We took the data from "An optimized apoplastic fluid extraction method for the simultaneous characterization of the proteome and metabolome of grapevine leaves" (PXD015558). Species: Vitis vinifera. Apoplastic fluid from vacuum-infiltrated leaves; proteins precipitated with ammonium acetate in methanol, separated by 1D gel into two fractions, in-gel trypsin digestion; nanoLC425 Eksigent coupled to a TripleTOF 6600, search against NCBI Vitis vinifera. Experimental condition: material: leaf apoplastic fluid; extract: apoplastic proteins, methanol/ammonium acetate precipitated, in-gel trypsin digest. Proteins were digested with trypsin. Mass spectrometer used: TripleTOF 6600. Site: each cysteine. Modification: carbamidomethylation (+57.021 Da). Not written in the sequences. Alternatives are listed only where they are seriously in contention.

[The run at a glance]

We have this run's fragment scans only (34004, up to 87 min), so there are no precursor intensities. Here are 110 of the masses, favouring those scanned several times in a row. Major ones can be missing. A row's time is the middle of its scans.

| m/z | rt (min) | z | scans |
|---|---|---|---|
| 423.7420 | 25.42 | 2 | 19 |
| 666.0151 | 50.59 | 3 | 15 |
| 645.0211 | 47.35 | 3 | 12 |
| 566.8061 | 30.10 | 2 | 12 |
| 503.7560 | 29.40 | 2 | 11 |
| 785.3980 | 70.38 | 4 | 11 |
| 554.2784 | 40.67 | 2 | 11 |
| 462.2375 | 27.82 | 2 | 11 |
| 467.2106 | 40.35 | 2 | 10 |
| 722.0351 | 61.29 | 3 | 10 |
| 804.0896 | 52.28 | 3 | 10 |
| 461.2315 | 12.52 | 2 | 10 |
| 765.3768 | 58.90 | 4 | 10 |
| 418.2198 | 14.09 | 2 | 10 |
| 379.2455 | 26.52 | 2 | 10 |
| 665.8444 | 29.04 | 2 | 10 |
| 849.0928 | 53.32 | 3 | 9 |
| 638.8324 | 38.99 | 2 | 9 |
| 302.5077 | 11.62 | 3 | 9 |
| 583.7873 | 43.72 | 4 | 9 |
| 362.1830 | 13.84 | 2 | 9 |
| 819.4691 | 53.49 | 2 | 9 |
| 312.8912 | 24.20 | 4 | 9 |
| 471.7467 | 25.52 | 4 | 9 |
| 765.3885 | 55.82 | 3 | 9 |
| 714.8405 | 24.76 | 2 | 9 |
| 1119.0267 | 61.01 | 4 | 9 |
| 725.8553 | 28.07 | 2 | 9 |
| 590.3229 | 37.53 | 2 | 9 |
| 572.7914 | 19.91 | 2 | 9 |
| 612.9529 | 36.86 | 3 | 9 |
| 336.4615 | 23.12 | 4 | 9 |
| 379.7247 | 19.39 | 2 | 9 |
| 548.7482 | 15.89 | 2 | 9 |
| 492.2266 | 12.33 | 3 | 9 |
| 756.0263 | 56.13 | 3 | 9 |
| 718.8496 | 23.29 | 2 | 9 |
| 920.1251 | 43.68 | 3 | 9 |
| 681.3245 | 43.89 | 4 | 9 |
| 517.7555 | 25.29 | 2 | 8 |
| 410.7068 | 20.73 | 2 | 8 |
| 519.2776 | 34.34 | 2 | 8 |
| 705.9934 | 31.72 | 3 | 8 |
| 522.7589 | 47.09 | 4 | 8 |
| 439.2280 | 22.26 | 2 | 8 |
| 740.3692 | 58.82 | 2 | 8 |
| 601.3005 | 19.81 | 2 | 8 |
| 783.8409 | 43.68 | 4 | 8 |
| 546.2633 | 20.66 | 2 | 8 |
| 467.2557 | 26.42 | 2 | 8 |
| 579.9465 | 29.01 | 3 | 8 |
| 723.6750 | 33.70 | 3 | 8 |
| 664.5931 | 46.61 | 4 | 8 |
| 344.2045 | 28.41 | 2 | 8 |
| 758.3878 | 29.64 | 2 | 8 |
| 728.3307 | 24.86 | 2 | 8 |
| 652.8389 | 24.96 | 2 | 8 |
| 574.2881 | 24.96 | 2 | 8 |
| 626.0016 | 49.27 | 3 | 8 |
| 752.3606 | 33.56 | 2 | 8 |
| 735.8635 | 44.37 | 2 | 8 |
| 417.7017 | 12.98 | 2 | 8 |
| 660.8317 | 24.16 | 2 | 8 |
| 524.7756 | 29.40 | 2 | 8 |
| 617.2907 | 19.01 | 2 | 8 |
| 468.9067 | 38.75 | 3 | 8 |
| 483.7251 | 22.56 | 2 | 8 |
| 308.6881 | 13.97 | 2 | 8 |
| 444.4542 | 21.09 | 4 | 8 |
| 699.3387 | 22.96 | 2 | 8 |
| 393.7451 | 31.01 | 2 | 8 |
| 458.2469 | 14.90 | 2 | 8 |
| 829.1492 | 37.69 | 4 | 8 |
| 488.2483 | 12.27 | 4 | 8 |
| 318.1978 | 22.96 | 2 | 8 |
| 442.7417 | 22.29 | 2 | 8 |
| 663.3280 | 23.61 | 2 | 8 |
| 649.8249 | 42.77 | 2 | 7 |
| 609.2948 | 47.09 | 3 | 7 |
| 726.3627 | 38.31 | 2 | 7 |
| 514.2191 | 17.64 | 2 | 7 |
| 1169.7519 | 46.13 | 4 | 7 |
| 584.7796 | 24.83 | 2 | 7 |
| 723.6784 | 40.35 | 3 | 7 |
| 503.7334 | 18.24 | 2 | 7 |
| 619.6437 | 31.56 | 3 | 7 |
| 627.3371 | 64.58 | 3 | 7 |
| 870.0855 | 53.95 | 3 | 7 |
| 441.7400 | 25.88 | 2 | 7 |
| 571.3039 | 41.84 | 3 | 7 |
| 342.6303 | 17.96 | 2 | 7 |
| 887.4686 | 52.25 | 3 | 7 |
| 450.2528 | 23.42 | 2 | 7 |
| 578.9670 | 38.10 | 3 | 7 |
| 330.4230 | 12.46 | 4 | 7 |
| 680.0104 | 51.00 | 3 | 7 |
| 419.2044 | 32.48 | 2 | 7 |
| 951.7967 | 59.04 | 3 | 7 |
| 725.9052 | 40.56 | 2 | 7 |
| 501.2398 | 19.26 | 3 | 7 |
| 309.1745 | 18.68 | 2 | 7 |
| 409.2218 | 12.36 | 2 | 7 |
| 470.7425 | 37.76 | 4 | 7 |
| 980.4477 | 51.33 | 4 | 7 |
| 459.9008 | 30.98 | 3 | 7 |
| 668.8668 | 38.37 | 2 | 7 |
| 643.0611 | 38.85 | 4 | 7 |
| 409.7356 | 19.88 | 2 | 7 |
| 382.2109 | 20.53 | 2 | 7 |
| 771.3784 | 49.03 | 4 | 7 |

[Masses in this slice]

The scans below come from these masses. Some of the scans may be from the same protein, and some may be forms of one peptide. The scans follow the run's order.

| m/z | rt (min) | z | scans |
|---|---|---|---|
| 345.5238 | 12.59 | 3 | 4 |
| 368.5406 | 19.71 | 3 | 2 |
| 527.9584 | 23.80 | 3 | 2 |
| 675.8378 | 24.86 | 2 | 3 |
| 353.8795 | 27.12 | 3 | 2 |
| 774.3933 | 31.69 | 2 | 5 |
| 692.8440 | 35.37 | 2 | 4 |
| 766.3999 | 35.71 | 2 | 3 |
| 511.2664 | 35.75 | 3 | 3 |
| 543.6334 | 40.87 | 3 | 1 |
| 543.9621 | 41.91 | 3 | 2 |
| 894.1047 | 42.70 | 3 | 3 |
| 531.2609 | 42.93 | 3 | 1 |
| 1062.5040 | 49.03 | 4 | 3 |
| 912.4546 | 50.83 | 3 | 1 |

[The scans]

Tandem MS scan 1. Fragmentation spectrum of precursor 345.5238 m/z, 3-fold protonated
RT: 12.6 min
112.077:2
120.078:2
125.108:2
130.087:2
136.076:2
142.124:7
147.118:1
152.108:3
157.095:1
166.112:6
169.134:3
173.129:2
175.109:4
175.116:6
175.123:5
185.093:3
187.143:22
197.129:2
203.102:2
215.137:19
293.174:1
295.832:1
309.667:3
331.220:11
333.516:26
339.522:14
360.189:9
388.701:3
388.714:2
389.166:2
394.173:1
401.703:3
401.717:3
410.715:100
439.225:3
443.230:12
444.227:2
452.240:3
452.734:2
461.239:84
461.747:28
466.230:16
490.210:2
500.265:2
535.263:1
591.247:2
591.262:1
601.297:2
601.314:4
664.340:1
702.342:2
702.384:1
Fragment assignments: y(2)++ 166.112, int(TT-CO) 175.109, y(1)+ 175.116, int(TT-H2O) 185.093, a(2)+ 187.143, b(2)-H2O+ 197.129, int(TT) 203.102, b(2)+ 215.137, y(5)++ 309.667, y(2)+ 331.220, prec-H2O+++ 339.522, y(6)++ 360.189, int(TTAD) 389.166, y(7)-H2O++ 401.717, y(7)++ 410.715, y(8)-H2O++ 452.240, y(8)-NH3++ 452.734, y(8)++ 461.239, y(8)++ isotope 461.747, b(5)-H2O+ 500.265, y(5)-NH3+ 601.297, y(6)-NH3+ 702.342
Proposed peptide: LTTTTADRR, probability 99%
From: Non-specific lipid-transfer protein (VitviT2T_014685, A0ABY9CLI6)

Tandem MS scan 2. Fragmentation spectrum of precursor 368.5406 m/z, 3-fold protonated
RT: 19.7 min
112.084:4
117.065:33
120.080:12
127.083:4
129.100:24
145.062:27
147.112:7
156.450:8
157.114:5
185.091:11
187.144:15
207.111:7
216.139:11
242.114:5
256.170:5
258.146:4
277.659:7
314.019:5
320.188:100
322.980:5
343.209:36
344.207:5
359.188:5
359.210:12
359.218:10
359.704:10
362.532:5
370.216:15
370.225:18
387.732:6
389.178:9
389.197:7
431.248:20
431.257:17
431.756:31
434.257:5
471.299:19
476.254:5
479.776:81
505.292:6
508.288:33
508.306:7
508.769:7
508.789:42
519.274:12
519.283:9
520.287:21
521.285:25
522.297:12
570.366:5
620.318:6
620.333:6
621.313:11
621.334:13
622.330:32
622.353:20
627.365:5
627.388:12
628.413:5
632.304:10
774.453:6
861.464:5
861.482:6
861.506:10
Fragment assignments: imm(R-NH3) 112.084, a(2)+ 117.065, imm(F) 120.080, b(2)+ 145.062, b(3)+ 242.114, y(9)+++ 320.188, y(3)+ 343.209, y(3)+ isotope 344.207, prec-NH3+++ 362.532, y(7)++ 387.732, int(GPSF) 389.178, y(8)++ 431.248, y(8)++ isotope 431.756, y(4)+ 471.299, y(9)++ 479.776, y(10)++ 508.288, y(10)++ isotope 508.789, y(5)+ 570.366, y(6)+ 627.388, b(7)+ 632.304, y(7)+ 774.453, y(8)+ 861.506
Proposed peptide: SGPSFGVKPAR with an M+1 precursor, probability 99%
From: Non-specific lipid-transfer protein (VitviT2T_014685, A0ABY9CLI6)

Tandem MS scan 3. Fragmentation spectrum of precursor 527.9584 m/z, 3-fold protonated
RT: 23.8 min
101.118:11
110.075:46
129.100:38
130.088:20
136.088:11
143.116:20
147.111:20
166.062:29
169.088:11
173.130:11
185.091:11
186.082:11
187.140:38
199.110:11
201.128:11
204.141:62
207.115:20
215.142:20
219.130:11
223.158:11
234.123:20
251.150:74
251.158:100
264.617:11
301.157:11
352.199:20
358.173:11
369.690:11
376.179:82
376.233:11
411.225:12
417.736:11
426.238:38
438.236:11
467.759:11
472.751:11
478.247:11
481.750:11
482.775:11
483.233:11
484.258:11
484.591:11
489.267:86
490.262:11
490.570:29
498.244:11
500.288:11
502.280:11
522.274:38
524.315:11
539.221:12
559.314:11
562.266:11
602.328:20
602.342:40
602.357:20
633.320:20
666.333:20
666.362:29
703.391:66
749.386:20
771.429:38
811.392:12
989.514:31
Fragment assignments: y(1)-H2O+ 129.100, y(1)-NH3+ 130.088, y(1)+ 147.111, y(2)+ 204.141, a(2)+ 223.158, b(2)+ 251.150, y(3)-H2O+ 301.157, b(3)+ 352.199, y(4)-H2O+ 358.173, y(4)+ 376.179, b(9)-H2O++ 481.750, y(5)+ 489.267, y(14)+++ 490.262, prec-NH3+++ 522.274, y(6)+ 602.357, y(13)++ 666.362, y(7)+ 703.391, b(7)-NH3+ 749.386
Proposed peptide: IHTNKDGITLIGDGK, probability 99%
From: Pectinesterase (VIT_11s0016g00330, F6HGZ4)

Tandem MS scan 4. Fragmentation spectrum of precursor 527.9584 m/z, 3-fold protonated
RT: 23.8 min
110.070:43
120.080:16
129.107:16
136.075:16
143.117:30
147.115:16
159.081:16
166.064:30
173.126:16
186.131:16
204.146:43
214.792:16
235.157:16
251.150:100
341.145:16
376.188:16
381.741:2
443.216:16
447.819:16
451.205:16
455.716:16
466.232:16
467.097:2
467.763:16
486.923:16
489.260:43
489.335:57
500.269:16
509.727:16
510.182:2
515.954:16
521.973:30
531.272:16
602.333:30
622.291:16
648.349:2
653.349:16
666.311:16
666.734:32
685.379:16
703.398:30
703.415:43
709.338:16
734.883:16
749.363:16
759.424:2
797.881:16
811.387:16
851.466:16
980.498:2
The same precursor as scan 3 and at about the same time. The peaks in common include scan 3's b(2)+, y(1)+, y(4)+, y(5)+ and y(7)+.
Fragment assignments: imm(H) 110.070, y(1)+ 147.115, b(2)+ 251.150, y(4)+ 376.188, b(4)+ 466.232, y(5)+ 489.260, prec-H2O+++ 521.973, y(6)+ 602.333, y(7)-H2O+ 685.379, y(7)+ 703.398, b(6)+ 709.338, y(14)++ 734.883, b(7)-NH3+ 749.363, b(9)+ 980.498
Proposed peptide: IHTNKDGITLIGDGK, probability 99%
From: Pectinesterase (VIT_11s0016g00330, F6HGZ4)

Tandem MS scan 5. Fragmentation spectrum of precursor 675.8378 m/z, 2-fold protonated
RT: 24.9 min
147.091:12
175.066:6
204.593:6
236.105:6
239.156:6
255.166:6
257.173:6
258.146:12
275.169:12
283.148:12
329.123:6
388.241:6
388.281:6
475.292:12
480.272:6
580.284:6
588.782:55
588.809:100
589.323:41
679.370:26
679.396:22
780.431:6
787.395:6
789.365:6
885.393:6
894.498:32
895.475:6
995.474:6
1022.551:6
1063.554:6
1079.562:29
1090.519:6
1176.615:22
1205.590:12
Fragment assignments: b(2)+ 175.066, y(2)-NH3+ 258.146, y(2)+ 275.169, y(3)+ 388.241, y(4)+ 475.292, y(11)-NH3++ 580.284, y(11)++ 588.809, y(6)+ 679.370, y(7)+ 780.431, y(8)+ 894.498, y(9)+ 1022.551, y(10)+ 1079.562, y(11)+ 1176.615
Proposed peptide: SSPGQNTGFSIQK, probability 99%
From: Pectinesterase (VIT_11s0016g00330, F6HGZ4)

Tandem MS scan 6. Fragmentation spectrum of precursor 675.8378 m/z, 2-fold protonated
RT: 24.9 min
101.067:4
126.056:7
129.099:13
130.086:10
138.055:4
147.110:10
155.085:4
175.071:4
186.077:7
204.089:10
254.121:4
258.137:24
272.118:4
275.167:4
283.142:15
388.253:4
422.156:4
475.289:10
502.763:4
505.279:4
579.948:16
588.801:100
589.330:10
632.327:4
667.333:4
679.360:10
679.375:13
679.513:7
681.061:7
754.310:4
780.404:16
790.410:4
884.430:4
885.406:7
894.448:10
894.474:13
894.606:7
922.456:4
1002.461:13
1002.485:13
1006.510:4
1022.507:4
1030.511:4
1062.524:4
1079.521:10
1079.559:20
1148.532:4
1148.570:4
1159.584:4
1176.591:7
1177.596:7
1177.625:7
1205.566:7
The same precursor as scan 5 and at about the same time. Shared peaks include scan 5's b(2)+, y(2)+, y(4)+, y(6)+, y(10)+, y(11)+ and y(11)++.
Fragment assignments: y(1)-H2O+ 129.099, y(1)-NH3+ 130.086, y(1)+ 147.110, b(2)+ 175.071, b(3)-H2O+ 254.121, y(2)-NH3+ 258.137, b(3)+ 272.118, y(2)+ 275.167, int(PGQ) 283.142, y(3)+ 388.253, y(4)+ 475.289, y(9)-H2O++ 502.763, y(11)++ 588.801, y(12)++ 632.327, prec-NH3++ 667.333, y(6)+ 679.375, y(7)+ 780.404, y(8)+ 894.474, y(9)+ 1022.507, y(10)-NH3+ 1062.524, y(10)+ 1079.559, y(11)-NH3+ 1159.584, y(11)+ 1176.591, y(11)+ isotope 1177.596
Proposed peptide: SSPGQNTGFSIQK, probability 99%
From: Pectinesterase (VIT_11s0016g00330, F6HGZ4)

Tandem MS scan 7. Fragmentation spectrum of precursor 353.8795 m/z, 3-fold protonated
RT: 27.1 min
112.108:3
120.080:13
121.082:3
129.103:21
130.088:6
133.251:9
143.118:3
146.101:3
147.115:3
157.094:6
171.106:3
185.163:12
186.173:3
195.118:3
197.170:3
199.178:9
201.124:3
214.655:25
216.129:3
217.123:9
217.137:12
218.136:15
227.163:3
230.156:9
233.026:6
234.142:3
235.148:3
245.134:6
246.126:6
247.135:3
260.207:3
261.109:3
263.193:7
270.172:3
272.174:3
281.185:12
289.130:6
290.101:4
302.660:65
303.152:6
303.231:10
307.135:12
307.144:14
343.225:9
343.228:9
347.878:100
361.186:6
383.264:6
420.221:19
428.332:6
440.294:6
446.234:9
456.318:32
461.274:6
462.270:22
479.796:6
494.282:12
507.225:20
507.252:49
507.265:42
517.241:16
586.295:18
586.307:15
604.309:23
Fragment assignments: y(1)-H2O+ 129.103, y(1)-NH3+ 130.088, y(1)+ 147.115, int(SL) 201.124, b(2)+ 230.156, y(4)-H2O++ 245.134, y(2)-H2O+ 289.130, y(5)++ 302.660, y(2)+ 307.144, b(3)+ 343.228, prec-H2O+++ 347.878, y(3)+ 420.221, b(4)+ 456.318, y(8)++ 479.796, y(4)+ 507.265, y(5)-H2O+ 586.307, y(5)+ 604.309
Proposed peptide: TKLLPSLCK, probability 98%
From: Non-specific lipid-transfer protein (VitviT2T_014685, A0ABY9CLI6)

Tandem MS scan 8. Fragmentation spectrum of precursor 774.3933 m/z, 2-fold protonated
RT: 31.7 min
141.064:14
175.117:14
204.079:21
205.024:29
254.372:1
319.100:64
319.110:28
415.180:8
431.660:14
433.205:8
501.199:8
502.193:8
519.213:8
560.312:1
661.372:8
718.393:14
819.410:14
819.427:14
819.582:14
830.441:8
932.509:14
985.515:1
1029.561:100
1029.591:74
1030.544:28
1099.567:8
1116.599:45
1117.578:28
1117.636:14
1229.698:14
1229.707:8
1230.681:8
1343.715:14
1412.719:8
Fragment assignments: b(2)-CH4SO+ 141.064, y(1)+ 175.117, b(3)+ 319.110, b(5)-H2O+ 501.199, b(5)-NH3+ 502.193, b(5)+ 519.213, y(5)+ 560.312, y(6)+ 661.372, y(7)+ 718.393, y(8)+ 819.427, y(9)+ 932.509, y(10)+ 1029.561, y(11)-NH3+ 1099.567, y(11)+ 1116.599, y(12)+ 1229.698, y(12)+ isotope 1230.681, y(13)+ 1343.715
Proposed peptide: M[Oxidation]GNLSPLTGTSGQIR, probability 99%
From: Peroxidase (PNC1_12, A0A438DZL4)

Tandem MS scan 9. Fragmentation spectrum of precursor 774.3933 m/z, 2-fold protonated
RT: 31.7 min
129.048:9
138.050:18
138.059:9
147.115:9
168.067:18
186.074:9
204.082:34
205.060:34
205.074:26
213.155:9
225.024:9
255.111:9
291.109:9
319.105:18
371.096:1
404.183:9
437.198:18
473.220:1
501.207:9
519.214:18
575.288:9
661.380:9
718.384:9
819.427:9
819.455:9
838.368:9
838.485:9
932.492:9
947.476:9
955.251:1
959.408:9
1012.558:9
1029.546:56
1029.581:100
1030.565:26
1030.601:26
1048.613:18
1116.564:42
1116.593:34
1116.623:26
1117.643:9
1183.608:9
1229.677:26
The same precursor as scan 8 and at about the same time. The peaks in common include that scan's b(5)+, y(6)+, y(7)+, y(8)+, y(9)+, y(10)+, y(11)+ and y(12)+.
Fragment assignments: b(2)+ 205.060, b(3)-CH4SO+ 255.111, a(3)+ 291.109, b(3)+ 319.105, b(5)-H2O+ 501.207, b(5)+ 519.214, y(6)+ 661.380, y(7)+ 718.384, y(8)+ 819.427, y(9)+ 932.492, y(10)-NH3+ 1012.558, y(10)+ 1029.581, y(10)+ isotope 1030.601, y(11)+ 1116.593, y(12)+ 1229.677
Proposed peptide: M[Oxidation]GNLSPLTGTSGQIR, probability 99%
From: Peroxidase (PNC1_12, A0A438DZL4)

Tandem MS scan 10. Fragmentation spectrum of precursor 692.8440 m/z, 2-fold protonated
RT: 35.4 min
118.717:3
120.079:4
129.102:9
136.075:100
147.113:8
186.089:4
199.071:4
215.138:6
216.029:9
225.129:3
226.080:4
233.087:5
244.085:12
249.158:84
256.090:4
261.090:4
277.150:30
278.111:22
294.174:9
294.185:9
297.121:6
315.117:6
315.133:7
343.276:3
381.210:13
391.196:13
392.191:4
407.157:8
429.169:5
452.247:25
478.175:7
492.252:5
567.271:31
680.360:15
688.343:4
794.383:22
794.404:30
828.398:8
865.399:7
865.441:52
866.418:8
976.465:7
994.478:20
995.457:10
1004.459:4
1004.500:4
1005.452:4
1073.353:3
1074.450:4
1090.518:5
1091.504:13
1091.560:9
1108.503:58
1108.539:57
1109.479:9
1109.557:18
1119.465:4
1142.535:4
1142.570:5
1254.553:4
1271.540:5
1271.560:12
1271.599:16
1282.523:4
Fragment assignments: imm(F) 120.079, y(1)-H2O+ 129.102, imm(Y) 136.075, y(1)+ 147.113, int(AN) 186.089, a(2)+ 249.158, b(2)+ 277.150, int(YN) 278.111, y(2)+ 294.185, int(NEA-H2O) 297.121, int(NEA) 315.133, y(3)+ 381.210, b(3)+ 391.196, int(YNE) 407.157, int(NEAN) 429.169, y(4)+ 452.247, y(5)+ 567.271, y(6)+ 680.360, y(7)+ 794.404, y(8)+ 865.441, y(9)-H2O+ 976.465, y(9)+ 994.478, b(9)+ 1004.459, b(9)+ isotope 1005.452, b(10)-NH3+ 1074.450, y(10)-H2O+ 1090.518, b(10)+ 1091.504, y(10)+ 1108.539, y(10)+ isotope 1109.557, y(11)-NH3+ 1254.553, y(11)+ 1271.599
Proposed peptide: IYNEANIDASFK, probability 99%
From: Peroxidase (PNC1_12, A0A438DZL4)

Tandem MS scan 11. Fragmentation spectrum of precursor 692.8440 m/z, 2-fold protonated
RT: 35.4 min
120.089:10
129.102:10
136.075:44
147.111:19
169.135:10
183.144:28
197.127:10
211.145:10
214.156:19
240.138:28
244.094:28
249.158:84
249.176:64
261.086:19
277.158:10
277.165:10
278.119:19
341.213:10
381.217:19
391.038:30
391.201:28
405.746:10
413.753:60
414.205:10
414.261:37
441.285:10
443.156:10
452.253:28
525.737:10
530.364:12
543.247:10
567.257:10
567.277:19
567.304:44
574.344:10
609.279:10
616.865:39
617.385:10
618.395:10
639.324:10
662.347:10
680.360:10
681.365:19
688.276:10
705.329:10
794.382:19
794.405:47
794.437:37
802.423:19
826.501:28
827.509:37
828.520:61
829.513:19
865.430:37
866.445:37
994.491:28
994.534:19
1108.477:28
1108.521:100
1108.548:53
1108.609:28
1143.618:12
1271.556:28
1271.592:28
The same precursor as scan 10 and at about the same time. The peaks in common include that scan's y(4)+, y(5)+, y(6)+, y(7)+, y(8)+, y(9)+, y(10)+ and y(11)+.
Fragment assignments: y(1)-H2O+ 129.102, imm(Y) 136.075, y(1)+ 147.111, a(2)+ 249.158, b(2)+ 277.158, y(3)+ 381.217, b(3)+ 391.201, int(ANID) 414.205, y(4)+ 452.253, y(5)+ 567.277, y(6)-H2O+ 662.347, y(6)+ 680.360, b(6)-NH3+ 688.276, b(6)+ 705.329, y(7)+ 794.405, y(8)+ 865.430, y(8)+ isotope 866.445, y(9)+ 994.491, y(10)+ 1108.521, y(11)+ 1271.592
Proposed peptide: IYNEANIDASFK, probability 99%
From: Peroxidase (PNC1_12, A0A438DZL4)

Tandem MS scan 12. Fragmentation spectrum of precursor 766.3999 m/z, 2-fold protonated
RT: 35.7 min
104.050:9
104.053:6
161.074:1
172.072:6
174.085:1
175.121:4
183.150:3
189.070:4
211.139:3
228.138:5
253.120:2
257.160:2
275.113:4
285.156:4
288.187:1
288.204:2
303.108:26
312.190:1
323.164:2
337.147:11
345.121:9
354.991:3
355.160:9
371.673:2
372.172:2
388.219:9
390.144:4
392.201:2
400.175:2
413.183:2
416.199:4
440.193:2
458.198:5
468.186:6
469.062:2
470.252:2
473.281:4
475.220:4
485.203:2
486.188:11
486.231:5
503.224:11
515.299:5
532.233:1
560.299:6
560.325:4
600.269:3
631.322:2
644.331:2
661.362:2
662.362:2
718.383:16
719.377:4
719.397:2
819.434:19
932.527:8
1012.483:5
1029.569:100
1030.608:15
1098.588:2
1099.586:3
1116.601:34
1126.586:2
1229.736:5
Relative to scan 8, the neutral mass is about 15.99 Da lighter. Shared peaks include that scan's y(1)+, y(5)+, y(6)+, y(7)+, y(8)+, y(9)+, y(10)+ and y(11)+. Moved by the same mass: that scan's b(5)+ to 503.224.
Fragment assignments: imm(M) 104.053, a(2)+ 161.074, int(GN) 172.072, y(1)+ 175.121, b(2)+ 189.070, int(NL) 228.138, a(3)+ 275.113, int(GNL) 285.156, y(2)+ 288.204, b(3)+ 303.108, int(PLT) 312.190, b(4)+ 416.199, y(4)+ 473.281, b(5)-H2O+ 485.203, b(5)-NH3+ 486.188, b(5)+ 503.224, y(10)++ 515.299, y(5)+ 560.325, b(6)+ 600.269, y(6)-NH3+ 644.331, y(6)+ 661.362, y(7)+ 718.383, y(7)+ isotope 719.377, y(7)+ isotope 719.397, y(8)+ 819.434, y(9)+ 932.527, y(10)+ 1029.569, y(11)-H2O+ 1098.588, y(11)-NH3+ 1099.586, y(11)+ 1116.601
Proposed peptide: MGNLSPLTGTSGQIR, probability 99%
From: Peroxidase (PNC1_12, A0A438DZL4)

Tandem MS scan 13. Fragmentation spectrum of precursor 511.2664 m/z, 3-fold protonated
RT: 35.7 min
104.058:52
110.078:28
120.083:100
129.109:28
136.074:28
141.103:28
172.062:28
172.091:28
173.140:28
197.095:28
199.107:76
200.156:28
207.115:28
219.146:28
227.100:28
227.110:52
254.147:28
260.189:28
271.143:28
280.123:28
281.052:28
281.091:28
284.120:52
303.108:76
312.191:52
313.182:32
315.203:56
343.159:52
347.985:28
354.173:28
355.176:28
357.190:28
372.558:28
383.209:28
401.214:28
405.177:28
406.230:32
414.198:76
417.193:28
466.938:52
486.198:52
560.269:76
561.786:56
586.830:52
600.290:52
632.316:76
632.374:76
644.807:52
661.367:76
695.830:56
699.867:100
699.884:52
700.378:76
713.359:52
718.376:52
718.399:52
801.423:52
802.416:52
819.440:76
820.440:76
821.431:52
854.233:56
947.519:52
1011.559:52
The same neutral mass as scan 12, at another charge and at about the same time. Shared peaks include scan 12's b(3)+, y(6)+, y(7)+ and y(8)+.
Fragment assignments: b(3)+ 303.108, int(PLT) 312.191, y(8)-H2O++ 401.214, b(5)-NH3+ 486.198, b(6)+ 600.290, y(6)+ 661.367, y(7)-H2O+ 700.378, b(7)+ 713.359, y(7)+ 718.376, y(8)-H2O+ 801.423, y(8)-NH3+ 802.416, y(8)+ 819.440, y(8)+ isotope 820.440, y(8)+ 2nd isotope 821.431, y(10)-H2O+ 1011.559
Proposed peptide: MGNLSPLTGTSGQIR, probability 90%
From: Peroxidase (PNC1_12, A0A438DZL4)

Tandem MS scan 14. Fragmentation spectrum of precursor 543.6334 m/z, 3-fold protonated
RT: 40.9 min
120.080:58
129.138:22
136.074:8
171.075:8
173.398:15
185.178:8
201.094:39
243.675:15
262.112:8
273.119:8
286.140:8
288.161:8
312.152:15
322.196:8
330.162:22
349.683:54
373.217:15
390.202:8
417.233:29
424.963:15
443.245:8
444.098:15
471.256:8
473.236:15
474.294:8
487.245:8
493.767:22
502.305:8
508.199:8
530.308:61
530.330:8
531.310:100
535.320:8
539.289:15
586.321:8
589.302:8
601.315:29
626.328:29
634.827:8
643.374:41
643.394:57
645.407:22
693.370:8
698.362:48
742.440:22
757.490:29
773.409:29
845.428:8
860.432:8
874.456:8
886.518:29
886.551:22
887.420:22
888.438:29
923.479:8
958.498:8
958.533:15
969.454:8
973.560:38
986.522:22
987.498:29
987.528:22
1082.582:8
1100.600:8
Fragment assignments: imm(F) 120.080, int(LGD) 286.140, y(6)++ 322.196, y(4)+ 417.233, b(9)++ 493.767, y(9)++ 502.305, y(5)+ 530.308, b(5)+ 539.289, b(6)+ 626.328, y(6)+ 643.394, y(7)+ 742.440, b(7)+ 773.409, b(8)+ 887.420, b(9)-NH3+ 969.454, b(9)+ 986.522, b(9)+ isotope 987.528, b(10)-NH3+ 1082.582
Proposed peptide: RPLGDSFNVILANGR, probability 99%
From: Pectinesterase (VIT_11s0016g00330, F6HGZ4)

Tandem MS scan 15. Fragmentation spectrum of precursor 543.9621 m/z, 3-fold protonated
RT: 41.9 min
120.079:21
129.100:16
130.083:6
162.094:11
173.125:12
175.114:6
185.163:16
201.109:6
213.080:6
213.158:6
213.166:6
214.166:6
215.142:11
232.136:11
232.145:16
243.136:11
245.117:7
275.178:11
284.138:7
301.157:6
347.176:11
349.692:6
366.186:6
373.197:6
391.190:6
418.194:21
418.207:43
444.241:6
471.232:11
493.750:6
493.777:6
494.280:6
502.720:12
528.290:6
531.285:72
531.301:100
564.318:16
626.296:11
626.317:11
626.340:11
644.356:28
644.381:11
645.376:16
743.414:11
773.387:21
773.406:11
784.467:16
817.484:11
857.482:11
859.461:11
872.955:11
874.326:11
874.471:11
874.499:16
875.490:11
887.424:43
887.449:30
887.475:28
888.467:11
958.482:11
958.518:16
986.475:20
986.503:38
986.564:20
Compared with scan 14, the neutral mass is about 0.99 Da heavier. The peaks in common include that scan's b(6)+ and b(9)+. Shifted by that mass: scan 14's y(5)+ to 531.285, y(6)+ to 644.381, y(7)+ to 743.414.
Fragment assignments: imm(F) 120.079, y(1)+ 175.114, y(2)+ 232.136, y(3)+ 347.176, y(4)+ 418.207, b(9)++ 493.750, y(9)-NH3++ 494.280, y(5)+ 531.285, b(6)+ 626.317, y(6)+ 644.381, y(7)+ 743.414, b(7)+ 773.387, y(8)+ 857.482, b(8)+ 887.449, b(8)+ isotope 888.467, a(9)+ 958.518, b(9)+ 986.503
Proposed peptide: RPLGDSFNVILAN[Deamidated]GR, probability 95%
From: Pectinesterase (VIT_11s0016g00330, F6HGZ4)

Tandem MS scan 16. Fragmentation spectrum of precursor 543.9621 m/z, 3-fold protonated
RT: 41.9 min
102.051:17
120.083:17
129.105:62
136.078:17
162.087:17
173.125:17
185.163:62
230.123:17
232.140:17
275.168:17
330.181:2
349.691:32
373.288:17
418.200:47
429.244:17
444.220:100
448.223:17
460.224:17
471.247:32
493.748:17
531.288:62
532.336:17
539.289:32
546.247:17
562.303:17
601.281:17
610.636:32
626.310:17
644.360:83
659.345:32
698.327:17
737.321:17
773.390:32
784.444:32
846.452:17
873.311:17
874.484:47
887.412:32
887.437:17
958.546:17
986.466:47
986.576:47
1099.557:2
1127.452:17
Same precursor as scan 15 and at about the same time. Recurring here: scan 15's b(6)+, b(7)+, b(8)+, b(9)++, y(2)+, y(4)+ and y(5)+.
Fragment assignments: imm(F) 120.083, y(2)+ 232.140, y(4)+ 418.200, y(8)++ 429.244, b(8)++ 444.220, b(9)++ 493.748, y(5)+ 531.288, b(5)+ 539.289, b(6)+ 626.310, y(6)+ 644.360, b(7)+ 773.390, b(8)+ 887.437, b(9)+ 986.466, b(10)+ 1099.557
Proposed peptide: RPLGDSFNVILAN[Deamidated]GR, probability 95%
From: Pectinesterase (VIT_11s0016g00330, F6HGZ4)

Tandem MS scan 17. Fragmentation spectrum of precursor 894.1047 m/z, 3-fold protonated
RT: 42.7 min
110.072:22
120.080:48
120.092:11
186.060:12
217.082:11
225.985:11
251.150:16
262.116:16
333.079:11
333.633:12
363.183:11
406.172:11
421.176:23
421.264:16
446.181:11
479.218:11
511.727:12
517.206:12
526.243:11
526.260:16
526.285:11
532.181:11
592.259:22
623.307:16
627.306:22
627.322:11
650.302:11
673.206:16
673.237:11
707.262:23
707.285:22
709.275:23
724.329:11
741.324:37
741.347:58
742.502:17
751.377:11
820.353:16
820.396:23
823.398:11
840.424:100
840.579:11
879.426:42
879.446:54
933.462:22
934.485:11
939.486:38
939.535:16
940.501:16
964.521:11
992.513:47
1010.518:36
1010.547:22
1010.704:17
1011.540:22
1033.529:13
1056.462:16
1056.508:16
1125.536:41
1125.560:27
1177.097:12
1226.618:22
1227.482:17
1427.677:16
Fragment assignments: imm(H) 110.072, imm(F) 120.080, int(TD) 217.082, int(LH) 251.150, int(FN) 262.116, b(4)+ 421.264, y(4)+ 526.260, b(6)+ 623.307, y(5)+ 627.306, b(11)++ 627.322, y(6)-NH3+ 724.329, y(6)+ 741.347, b(7)+ 751.377, y(7)-NH3+ 823.398, y(7)+ 840.424, b(8)+ 879.426, y(8)+ 939.486, y(8)+ isotope 940.501, a(9)+ 964.521, b(9)+ 992.513, y(9)+ 1010.518, y(10)+ 1125.560, y(11)+ 1226.618, y(14)+ 1427.677
Proposed peptide: GLLHSDQQLFNGGSTDAVVNTYSTR, probability 99%
From: Peroxidase (PNC1_12, A0A438DZL4)

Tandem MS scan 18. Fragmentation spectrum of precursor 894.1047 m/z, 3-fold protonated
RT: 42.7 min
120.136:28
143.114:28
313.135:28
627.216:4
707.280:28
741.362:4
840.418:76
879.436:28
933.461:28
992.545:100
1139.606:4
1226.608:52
Same precursor as scan 17 and at about the same time. Shared peaks include that scan's b(8)+, y(6)+, y(7)+ and y(11)+.
Fragment assignments: a(2)+ 143.114, y(6)+ 741.362, y(7)+ 840.418, b(8)+ 879.436, b(9)+ 992.545, b(10)+ 1139.606, y(11)+ 1226.608
Proposed peptide: GLLHSDQQLFNGGSTDAVVNTYSTR, probability 90%
From: Peroxidase (PNC1_12, A0A438DZL4)

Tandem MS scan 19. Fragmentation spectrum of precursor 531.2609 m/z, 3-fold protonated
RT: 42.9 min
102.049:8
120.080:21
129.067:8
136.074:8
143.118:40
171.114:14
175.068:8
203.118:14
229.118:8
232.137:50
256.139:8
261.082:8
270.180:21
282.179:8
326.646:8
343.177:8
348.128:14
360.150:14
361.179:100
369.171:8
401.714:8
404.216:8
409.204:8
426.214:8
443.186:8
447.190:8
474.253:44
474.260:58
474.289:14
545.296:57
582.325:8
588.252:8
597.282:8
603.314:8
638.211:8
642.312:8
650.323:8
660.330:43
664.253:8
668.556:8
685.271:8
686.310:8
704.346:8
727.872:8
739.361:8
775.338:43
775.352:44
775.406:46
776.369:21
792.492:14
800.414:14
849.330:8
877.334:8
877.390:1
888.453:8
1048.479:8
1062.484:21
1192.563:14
Fragment assignments: a(2)+ 143.118, b(2)+ 171.114, int(SS) 175.068, y(4)-NH3++ 229.118, y(2)+ 232.137, b(3)+ 270.180, y(3)-H2O+ 343.177, int(VME) 360.150, y(3)+ 361.179, int(VMES) 447.190, y(4)+ 474.260, y(5)+ 545.296, y(6)-H2O+ 642.312, y(6)+ 660.330, b(7)-H2O+ 686.310, b(7)+ 704.346, y(7)+ 775.352, y(8)+ 888.453, y(10)+ 1062.484
Proposed peptide: AVVMESSIDDAIEGR, probability 99%
From: Pectinesterase (VIT_11s0016g00330, F6HGZ4)

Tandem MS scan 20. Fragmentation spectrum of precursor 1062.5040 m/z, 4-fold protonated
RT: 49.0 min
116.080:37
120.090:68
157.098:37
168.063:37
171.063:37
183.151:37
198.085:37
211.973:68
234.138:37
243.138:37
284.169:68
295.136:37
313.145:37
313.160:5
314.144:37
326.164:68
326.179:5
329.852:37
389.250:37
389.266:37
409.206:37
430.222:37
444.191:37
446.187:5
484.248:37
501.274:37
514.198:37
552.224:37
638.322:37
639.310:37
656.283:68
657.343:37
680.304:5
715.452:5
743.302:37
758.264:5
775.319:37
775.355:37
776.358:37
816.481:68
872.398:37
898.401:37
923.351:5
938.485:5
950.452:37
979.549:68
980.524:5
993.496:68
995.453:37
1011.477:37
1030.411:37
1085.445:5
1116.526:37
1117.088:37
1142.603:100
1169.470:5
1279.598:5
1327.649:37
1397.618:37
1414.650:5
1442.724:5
Fragment assignments: b(3)-H2O+ 284.169, int(PTN-H2O) 295.136, int(PTN) 313.145, int(QAN) 314.144, int(PLD) 326.164, y(3)+ 389.250, b(4)+ 430.222, int(DTQT) 446.187, b(5)-NH3+ 484.248, b(5)+ 501.274, y(6)+ 715.452, b(7)+ 775.355, b(7)+ isotope 776.358, y(7)+ 816.481, b(8)+ 872.398, y(8)+ 979.549, y(17)-NH3++ 993.496, b(11)-H2O+ 1085.445, y(19)++ 1116.526, y(9)+ 1142.603, y(11)+ 1327.649, y(12)+ 1442.724
Proposed peptide: TSLQANCPSSGGDNTLSPLDTQTPTNFDNAYYTNLVNKK, probability 90%
From: Peroxidase (PNC1_12, A0A438DZL4)

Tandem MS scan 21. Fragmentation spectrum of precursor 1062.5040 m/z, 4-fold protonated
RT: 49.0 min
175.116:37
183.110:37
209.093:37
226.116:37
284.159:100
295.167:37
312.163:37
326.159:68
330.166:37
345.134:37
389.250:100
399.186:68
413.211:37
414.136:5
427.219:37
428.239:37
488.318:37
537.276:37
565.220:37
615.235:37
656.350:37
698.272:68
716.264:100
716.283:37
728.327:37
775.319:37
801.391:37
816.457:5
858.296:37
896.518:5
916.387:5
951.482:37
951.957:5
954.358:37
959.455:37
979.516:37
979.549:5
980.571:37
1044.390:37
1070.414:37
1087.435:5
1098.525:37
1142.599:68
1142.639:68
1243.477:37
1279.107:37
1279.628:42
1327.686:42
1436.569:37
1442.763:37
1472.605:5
Fragment assignments: b(3)-H2O+ 284.159, int(LDT) 330.166, y(3)+ 389.250, b(4)-NH3+ 413.211, int(PLDT) 427.219, y(4)+ 488.318, b(7)+ 775.319, y(16)++ 951.482, b(9)+ 959.455, y(8)+ 979.549, y(9)+ 1142.639, y(22)++ 1279.107, y(22)++ isotope 1279.628, y(11)+ 1327.686, y(12)+ 1442.763, b(15)-H2O+ 1472.605
Proposed peptide: TSLQANCPSSGGDNTLSPLDTQTPTNFDNAYYTNLVNKK, probability 90%
From: Peroxidase (PNC1_12, A0A438DZL4)

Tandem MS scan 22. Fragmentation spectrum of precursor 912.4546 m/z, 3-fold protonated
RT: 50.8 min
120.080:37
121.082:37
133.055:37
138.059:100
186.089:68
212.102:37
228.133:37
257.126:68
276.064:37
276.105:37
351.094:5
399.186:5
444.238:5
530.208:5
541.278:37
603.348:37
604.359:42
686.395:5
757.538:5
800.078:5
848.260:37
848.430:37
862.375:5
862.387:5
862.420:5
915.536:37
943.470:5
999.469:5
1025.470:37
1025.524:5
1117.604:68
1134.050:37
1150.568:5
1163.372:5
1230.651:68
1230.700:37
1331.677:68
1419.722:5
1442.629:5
Fragment assignments: b(2)+ 186.089, b(3)+ 257.126, y(6)+ 603.348, y(9)+ 915.536, y(11)+ 1117.604, y(22)++ 1134.050, y(12)+ 1230.700
Proposed peptide: ANAIVAQDGTGNYETISDAIQAATGKR, probability 90%
From: Pectinesterase (VIT_11s0016g00330, F6HGZ4)

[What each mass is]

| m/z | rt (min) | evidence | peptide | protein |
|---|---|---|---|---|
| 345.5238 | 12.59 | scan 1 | LTTTTADRR | Non-specific lipid-transfer protein (A0ABY9CLI6) |
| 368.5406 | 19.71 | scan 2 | SGPSFGVKPAR with an M+1 precursor | Non-specific lipid-transfer protein (A0ABY9CLI6) |
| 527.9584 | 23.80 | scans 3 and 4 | IHTNKDGITLIGDGK | Pectinesterase (F6HGZ4) |
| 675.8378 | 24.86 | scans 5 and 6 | SSPGQNTGFSIQK | Pectinesterase (F6HGZ4) |
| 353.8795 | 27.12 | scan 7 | TKLLPSLCK | Non-specific lipid-transfer protein (A0ABY9CLI6) |
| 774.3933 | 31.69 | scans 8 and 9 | M[Oxidation]GNLSPLTGTSGQIR | Peroxidase (A0A438DZL4) |
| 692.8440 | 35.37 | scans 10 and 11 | IYNEANIDASFK | Peroxidase (A0A438DZL4) |
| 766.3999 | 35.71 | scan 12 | MGNLSPLTGTSGQIR | Peroxidase (A0A438DZL4) |
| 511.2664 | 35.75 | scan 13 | MGNLSPLTGTSGQIR | Peroxidase (A0A438DZL4) |
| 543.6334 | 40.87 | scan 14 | RPLGDSFNVILANGR | Pectinesterase (F6HGZ4) |
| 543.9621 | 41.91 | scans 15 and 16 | RPLGDSFNVILAN[Deamidated]GR | Pectinesterase (F6HGZ4) |
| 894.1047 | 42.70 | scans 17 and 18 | GLLHSDQQLFNGGSTDAVVNTYSTR | Peroxidase (A0A438DZL4) |
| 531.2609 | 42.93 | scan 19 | AVVMESSIDDAIEGR | Pectinesterase (F6HGZ4) |
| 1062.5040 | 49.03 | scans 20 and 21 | TSLQANCPSSGGDNTLSPLDTQTPTNFDNAYYTNLVNKK | Peroxidase (A0A438DZL4) |
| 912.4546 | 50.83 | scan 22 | ANAIVAQDGTGNYETISDAIQAATGKR | Pectinesterase (F6HGZ4) |

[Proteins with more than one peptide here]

- Scans 1, 2 and 7: 3 peptides of Non-specific lipid-transfer protein (VitviT2T_014685, A0ABY9CLI6). These scans cover residues 64-72 and 81-100 of its 117 residues.
- Scans 3, 4, 5, 6, 14, 15, 16, 19 and 22: 5 peptides of Pectinesterase (VIT_11s0016g00330, F6HGZ4). These scans cover residues 223-249, 263-277, 387-414 and 444-458 of its 532 residues.
- Scans 8, 9, 10, 11, 12, 13, 17, 18, 20 and 21: 4 peptides of Peroxidase (PNC1_12, A0A438DZL4). These scans cover residues 212-287 and 302-316 of its 323 residues.